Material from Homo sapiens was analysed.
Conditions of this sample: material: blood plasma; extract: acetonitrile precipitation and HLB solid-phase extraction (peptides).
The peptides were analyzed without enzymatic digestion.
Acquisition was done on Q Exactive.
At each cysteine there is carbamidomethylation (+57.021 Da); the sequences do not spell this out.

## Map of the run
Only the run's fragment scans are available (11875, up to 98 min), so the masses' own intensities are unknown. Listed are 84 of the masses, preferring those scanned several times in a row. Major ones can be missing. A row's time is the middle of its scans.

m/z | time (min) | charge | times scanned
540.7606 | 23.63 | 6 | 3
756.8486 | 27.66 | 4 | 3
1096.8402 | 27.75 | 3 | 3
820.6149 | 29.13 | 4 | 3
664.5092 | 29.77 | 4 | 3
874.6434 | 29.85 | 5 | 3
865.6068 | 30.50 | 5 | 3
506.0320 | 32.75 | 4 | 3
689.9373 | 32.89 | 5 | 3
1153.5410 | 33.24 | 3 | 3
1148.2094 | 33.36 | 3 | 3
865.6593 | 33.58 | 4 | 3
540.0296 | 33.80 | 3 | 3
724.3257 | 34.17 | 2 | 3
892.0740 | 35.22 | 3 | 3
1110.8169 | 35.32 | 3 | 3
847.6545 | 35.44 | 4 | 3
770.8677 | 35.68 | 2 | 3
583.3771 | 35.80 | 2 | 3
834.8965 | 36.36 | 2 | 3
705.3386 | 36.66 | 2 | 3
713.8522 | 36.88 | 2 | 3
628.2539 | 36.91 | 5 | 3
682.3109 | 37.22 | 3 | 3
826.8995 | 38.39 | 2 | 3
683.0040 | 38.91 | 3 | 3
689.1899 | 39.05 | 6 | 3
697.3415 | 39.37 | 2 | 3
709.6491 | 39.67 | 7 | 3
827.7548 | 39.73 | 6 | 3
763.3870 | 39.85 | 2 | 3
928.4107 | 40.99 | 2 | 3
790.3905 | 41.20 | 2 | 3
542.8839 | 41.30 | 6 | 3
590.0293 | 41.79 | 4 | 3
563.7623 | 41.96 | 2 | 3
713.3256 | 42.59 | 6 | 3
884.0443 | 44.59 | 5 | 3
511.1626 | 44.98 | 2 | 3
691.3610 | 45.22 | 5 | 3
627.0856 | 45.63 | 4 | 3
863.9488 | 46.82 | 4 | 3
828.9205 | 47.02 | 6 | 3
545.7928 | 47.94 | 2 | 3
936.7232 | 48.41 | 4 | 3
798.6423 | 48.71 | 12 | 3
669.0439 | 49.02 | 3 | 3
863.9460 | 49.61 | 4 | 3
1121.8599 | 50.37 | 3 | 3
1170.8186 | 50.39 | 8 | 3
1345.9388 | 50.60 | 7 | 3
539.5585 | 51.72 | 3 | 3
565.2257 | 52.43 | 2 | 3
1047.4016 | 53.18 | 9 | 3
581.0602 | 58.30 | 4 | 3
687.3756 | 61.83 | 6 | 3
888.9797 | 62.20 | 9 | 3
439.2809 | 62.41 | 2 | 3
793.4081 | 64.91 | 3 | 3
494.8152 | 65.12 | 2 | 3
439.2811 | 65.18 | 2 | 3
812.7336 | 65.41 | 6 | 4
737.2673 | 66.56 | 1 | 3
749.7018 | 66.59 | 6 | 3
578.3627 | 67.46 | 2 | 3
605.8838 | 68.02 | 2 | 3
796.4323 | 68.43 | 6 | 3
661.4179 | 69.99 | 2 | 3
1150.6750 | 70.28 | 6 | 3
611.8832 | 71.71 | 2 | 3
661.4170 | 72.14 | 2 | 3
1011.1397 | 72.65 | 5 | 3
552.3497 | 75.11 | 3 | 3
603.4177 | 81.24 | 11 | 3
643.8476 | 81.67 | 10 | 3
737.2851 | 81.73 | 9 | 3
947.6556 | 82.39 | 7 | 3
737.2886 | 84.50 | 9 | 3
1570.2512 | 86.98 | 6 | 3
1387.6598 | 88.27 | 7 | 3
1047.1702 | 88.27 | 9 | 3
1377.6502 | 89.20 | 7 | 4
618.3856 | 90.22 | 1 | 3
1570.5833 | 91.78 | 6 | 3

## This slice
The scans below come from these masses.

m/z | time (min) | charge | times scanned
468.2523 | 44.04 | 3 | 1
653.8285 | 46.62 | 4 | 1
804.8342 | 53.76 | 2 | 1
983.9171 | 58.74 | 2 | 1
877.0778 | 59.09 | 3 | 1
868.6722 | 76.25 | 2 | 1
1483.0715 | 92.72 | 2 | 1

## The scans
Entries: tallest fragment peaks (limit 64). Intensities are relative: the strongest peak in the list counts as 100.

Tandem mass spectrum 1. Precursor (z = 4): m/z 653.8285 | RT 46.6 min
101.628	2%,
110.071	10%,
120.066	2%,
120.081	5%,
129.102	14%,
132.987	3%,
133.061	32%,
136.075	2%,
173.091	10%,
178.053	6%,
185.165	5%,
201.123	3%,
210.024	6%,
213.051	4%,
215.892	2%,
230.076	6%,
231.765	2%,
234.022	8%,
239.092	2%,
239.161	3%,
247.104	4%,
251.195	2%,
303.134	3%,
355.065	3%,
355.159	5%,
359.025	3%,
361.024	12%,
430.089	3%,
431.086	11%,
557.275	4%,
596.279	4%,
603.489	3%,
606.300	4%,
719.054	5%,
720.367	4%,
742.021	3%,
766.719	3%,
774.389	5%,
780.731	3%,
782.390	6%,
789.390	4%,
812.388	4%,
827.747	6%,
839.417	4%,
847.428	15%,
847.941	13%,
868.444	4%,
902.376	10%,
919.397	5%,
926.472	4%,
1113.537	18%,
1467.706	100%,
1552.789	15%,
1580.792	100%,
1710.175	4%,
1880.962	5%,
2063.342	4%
Peptide candidates:
- NGPYRQLFHPEQLITGKEDAANN 0.90
Fragment ions: 110.071 -> imm(H); 120.081 -> imm(F); 133.061 -> y1+; 136.075 -> imm(Y); 230.076 -> y2-NH3+; 247.104 -> y2+; 355.159 -> int PEQ; 557.275 -> b9++; 742.021 -> b19+++; 782.390 -> b13-NH3++; 789.390 -> b21+++; 812.388 -> b7-NH3+; 847.428 -> b14++; 902.376 -> y9-NH3+; 919.397 -> y9+; 926.472 -> b16++; 1113.537 -> b9+; 1467.706 -> b12+; 1552.789 -> a13+; 1580.792 -> b13+

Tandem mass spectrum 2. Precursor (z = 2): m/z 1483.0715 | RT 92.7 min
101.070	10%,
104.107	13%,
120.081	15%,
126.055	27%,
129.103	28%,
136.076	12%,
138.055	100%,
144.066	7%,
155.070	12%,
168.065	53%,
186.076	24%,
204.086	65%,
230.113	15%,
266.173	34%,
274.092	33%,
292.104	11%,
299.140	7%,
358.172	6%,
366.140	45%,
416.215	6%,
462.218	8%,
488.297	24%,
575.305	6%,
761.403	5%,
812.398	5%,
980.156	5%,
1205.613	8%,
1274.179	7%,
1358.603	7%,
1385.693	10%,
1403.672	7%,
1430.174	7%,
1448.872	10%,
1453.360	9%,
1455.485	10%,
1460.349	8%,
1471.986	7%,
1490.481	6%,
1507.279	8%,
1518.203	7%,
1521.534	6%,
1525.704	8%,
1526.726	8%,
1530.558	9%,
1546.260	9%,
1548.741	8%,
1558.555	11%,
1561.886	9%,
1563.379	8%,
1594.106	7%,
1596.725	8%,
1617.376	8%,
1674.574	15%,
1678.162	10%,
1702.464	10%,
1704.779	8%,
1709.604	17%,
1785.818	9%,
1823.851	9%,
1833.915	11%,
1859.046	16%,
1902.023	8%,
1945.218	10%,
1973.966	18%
Peptide candidates: not identified

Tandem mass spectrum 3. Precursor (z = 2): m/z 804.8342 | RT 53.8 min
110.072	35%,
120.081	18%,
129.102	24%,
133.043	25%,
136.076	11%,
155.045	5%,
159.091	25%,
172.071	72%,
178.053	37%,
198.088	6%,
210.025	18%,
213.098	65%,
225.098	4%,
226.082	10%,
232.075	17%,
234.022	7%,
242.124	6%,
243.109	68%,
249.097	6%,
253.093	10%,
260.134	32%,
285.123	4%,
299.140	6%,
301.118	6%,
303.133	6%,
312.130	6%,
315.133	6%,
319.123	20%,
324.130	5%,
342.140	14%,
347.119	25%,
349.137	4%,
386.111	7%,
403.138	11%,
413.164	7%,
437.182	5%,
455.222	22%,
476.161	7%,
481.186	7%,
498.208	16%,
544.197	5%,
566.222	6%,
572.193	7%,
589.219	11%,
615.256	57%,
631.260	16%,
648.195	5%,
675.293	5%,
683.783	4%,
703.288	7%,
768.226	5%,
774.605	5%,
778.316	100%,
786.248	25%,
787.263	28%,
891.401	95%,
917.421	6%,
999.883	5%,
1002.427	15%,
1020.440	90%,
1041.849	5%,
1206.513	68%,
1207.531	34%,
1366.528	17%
Peptide candidates:
- GNACWELYCLEHG 0.99
Fragment ions: 110.072 -> imm(H); 133.043 -> imm(C(cam)); 136.076 -> imm(Y); 155.045 -> b2-NH3+; 159.091 -> imm(W); 172.071 -> b2+; 213.098 -> y2+; 225.098 -> b3-H2O+; 226.082 -> b3-NH3+; 232.075 -> int AC; 243.109 -> b3+; 319.123 -> int CW-CO; 324.130 -> y3-H2O+; 342.140 -> y3+; 347.119 -> int CW; 386.111 -> b4-NH3+; 403.138 -> b4+; 437.182 -> int LYC; 455.222 -> y4+; 476.161 -> int CWE; 572.193 -> b5-NH3+; 589.219 -> b5+; 615.256 -> y5+; 683.783 -> y10++; 778.316 -> y6+; 891.401 -> y7+; 1002.427 -> y8-H2O+; 1020.440 -> y8+; 1206.513 -> y9+

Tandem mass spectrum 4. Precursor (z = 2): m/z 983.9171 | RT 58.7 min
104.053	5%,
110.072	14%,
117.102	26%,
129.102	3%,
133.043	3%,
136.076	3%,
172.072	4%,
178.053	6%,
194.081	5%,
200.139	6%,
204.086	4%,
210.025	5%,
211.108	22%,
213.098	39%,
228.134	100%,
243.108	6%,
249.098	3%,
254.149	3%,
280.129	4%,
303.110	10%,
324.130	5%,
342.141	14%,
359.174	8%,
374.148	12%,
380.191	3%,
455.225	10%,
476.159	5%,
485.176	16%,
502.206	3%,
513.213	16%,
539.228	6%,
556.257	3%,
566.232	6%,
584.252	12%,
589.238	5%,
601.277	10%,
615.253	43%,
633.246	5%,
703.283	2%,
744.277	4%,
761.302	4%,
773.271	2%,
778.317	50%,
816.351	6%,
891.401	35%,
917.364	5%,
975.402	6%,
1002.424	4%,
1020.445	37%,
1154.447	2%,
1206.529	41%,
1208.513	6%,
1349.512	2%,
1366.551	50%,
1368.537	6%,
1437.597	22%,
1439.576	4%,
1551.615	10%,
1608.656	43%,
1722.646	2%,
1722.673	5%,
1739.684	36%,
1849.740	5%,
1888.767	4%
Compared with scan 3, this peptide measures about 358.17 Da heavier. The peaks in common include scan 3's y2+, y3+, y4+, y5+, y6+, y7+, y8+ and y9+. Shifted by that mass: that scan's b3+ to 601.277 (b6+ here), b4+ to 761.302 (b7+ here).
Peptide candidates:
- VQMGNACWELYCLEHG 0.99
Fragment ions: 104.053 -> imm(M); 110.072 -> imm(H); 133.043 -> imm(C(cam)); 136.076 -> imm(Y); 172.072 -> int GN; 200.139 -> a2+; 211.108 -> b2-NH3+; 213.098 -> y2+; 228.134 -> b2+; 243.108 -> int GNA; 303.110 -> int MGN; 324.130 -> y3-H2O+; 342.141 -> y3+; 359.174 -> b3+; 374.148 -> int MGNA; 380.191 -> int LEH; 455.225 -> y4+; 476.159 -> int CWE; 513.213 -> b5-NH3+; 584.252 -> b6-NH3+; 601.277 -> b6+; 615.253 -> y5+; 744.277 -> b7-NH3+; 761.302 -> b7+; 778.317 -> y6+; 891.401 -> y7+; 975.402 -> p-NH3++; 1020.445 -> y8+; 1206.529 -> y9+; 1366.551 -> y10+; 1437.597 -> y11+; 1608.656 -> y13+; 1722.673 -> y14-NH3+; 1739.684 -> y14+; 1849.740 -> y15-H2O+

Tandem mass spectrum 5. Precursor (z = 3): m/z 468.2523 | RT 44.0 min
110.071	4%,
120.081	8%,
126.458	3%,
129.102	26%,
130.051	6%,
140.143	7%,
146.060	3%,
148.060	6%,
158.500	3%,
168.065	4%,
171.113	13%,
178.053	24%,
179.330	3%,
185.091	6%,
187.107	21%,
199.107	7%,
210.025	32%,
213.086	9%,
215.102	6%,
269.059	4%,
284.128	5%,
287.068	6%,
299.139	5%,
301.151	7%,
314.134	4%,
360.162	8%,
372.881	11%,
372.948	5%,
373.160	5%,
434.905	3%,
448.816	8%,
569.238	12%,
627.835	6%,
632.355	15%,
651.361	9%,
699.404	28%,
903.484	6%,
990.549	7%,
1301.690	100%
Peptide candidates:
- TPDVSSALDKLKE 0.99
Fragment ions: 130.051 -> y1-H2O+; 148.060 -> y1+; 171.113 -> a2+; 199.107 -> b2+; 314.134 -> b3+; 632.355 -> y5+; 990.549 -> y9+; 1301.690 -> y12+

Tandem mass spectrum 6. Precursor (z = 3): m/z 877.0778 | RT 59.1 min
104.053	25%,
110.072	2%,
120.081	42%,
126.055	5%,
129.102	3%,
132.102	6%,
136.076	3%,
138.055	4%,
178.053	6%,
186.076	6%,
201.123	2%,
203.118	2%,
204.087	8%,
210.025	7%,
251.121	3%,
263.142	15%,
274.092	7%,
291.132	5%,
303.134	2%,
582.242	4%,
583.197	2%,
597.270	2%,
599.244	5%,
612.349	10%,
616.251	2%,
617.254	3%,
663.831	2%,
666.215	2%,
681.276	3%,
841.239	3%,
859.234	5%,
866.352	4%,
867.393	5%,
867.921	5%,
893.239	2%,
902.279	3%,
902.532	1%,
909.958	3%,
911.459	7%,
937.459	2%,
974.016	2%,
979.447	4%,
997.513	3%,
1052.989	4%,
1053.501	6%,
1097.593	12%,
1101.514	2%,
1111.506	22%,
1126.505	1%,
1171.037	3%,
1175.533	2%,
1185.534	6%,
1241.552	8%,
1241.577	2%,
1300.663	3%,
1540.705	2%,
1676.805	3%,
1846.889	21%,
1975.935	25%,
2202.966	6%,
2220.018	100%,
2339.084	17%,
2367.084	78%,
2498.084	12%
Peptide candidates:
- LDRNLPSDSQDLGQHGLEEDFML 0.90
Fragment ions: 104.053 -> imm(M); 110.072 -> imm(H); 120.081 -> imm(F); 132.102 -> y1+; 201.123 -> a2+; 263.142 -> y2+; 612.349 -> b5+; 911.459 -> b8+; 1052.989 -> b19++; 1101.514 -> b20-H2O++; 1175.533 -> b21-NH3++; 1241.577 -> b11+; 1676.805 -> b15+; 1846.889 -> b17+; 1975.935 -> b18+; 2202.966 -> b20-NH3+; 2220.018 -> b20+; 2339.084 -> a21+; 2367.084 -> b21+; 2498.084 -> b22+

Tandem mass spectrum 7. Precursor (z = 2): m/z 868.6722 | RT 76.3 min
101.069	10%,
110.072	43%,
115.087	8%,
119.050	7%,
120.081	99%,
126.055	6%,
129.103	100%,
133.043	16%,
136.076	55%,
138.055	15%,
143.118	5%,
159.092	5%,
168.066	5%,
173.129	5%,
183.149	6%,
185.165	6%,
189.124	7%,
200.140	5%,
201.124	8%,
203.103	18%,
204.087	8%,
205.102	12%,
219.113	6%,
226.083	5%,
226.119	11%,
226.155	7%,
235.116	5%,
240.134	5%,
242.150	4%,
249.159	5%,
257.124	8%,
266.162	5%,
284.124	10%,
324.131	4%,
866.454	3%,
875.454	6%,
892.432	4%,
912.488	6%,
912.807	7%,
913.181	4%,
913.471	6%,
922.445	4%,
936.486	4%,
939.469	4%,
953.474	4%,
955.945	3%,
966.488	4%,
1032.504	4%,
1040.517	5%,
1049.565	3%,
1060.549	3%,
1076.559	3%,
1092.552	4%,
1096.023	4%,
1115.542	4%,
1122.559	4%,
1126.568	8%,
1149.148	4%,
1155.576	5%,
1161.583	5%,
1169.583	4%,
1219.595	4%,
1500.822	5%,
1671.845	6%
Peptide candidates: unassigned

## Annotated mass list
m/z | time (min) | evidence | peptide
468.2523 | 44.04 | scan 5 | TPDVSSALDKLKE
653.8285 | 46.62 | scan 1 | NGPYRQLFHPEQLITGKEDAANN
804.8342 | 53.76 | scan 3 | GNACWELYCLEHG
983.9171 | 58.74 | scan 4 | VQMGNACWELYCLEHG
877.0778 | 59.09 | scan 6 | LDRNLPSDSQDLGQHGLEEDFML
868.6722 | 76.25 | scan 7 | unknown
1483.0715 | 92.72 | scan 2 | unknown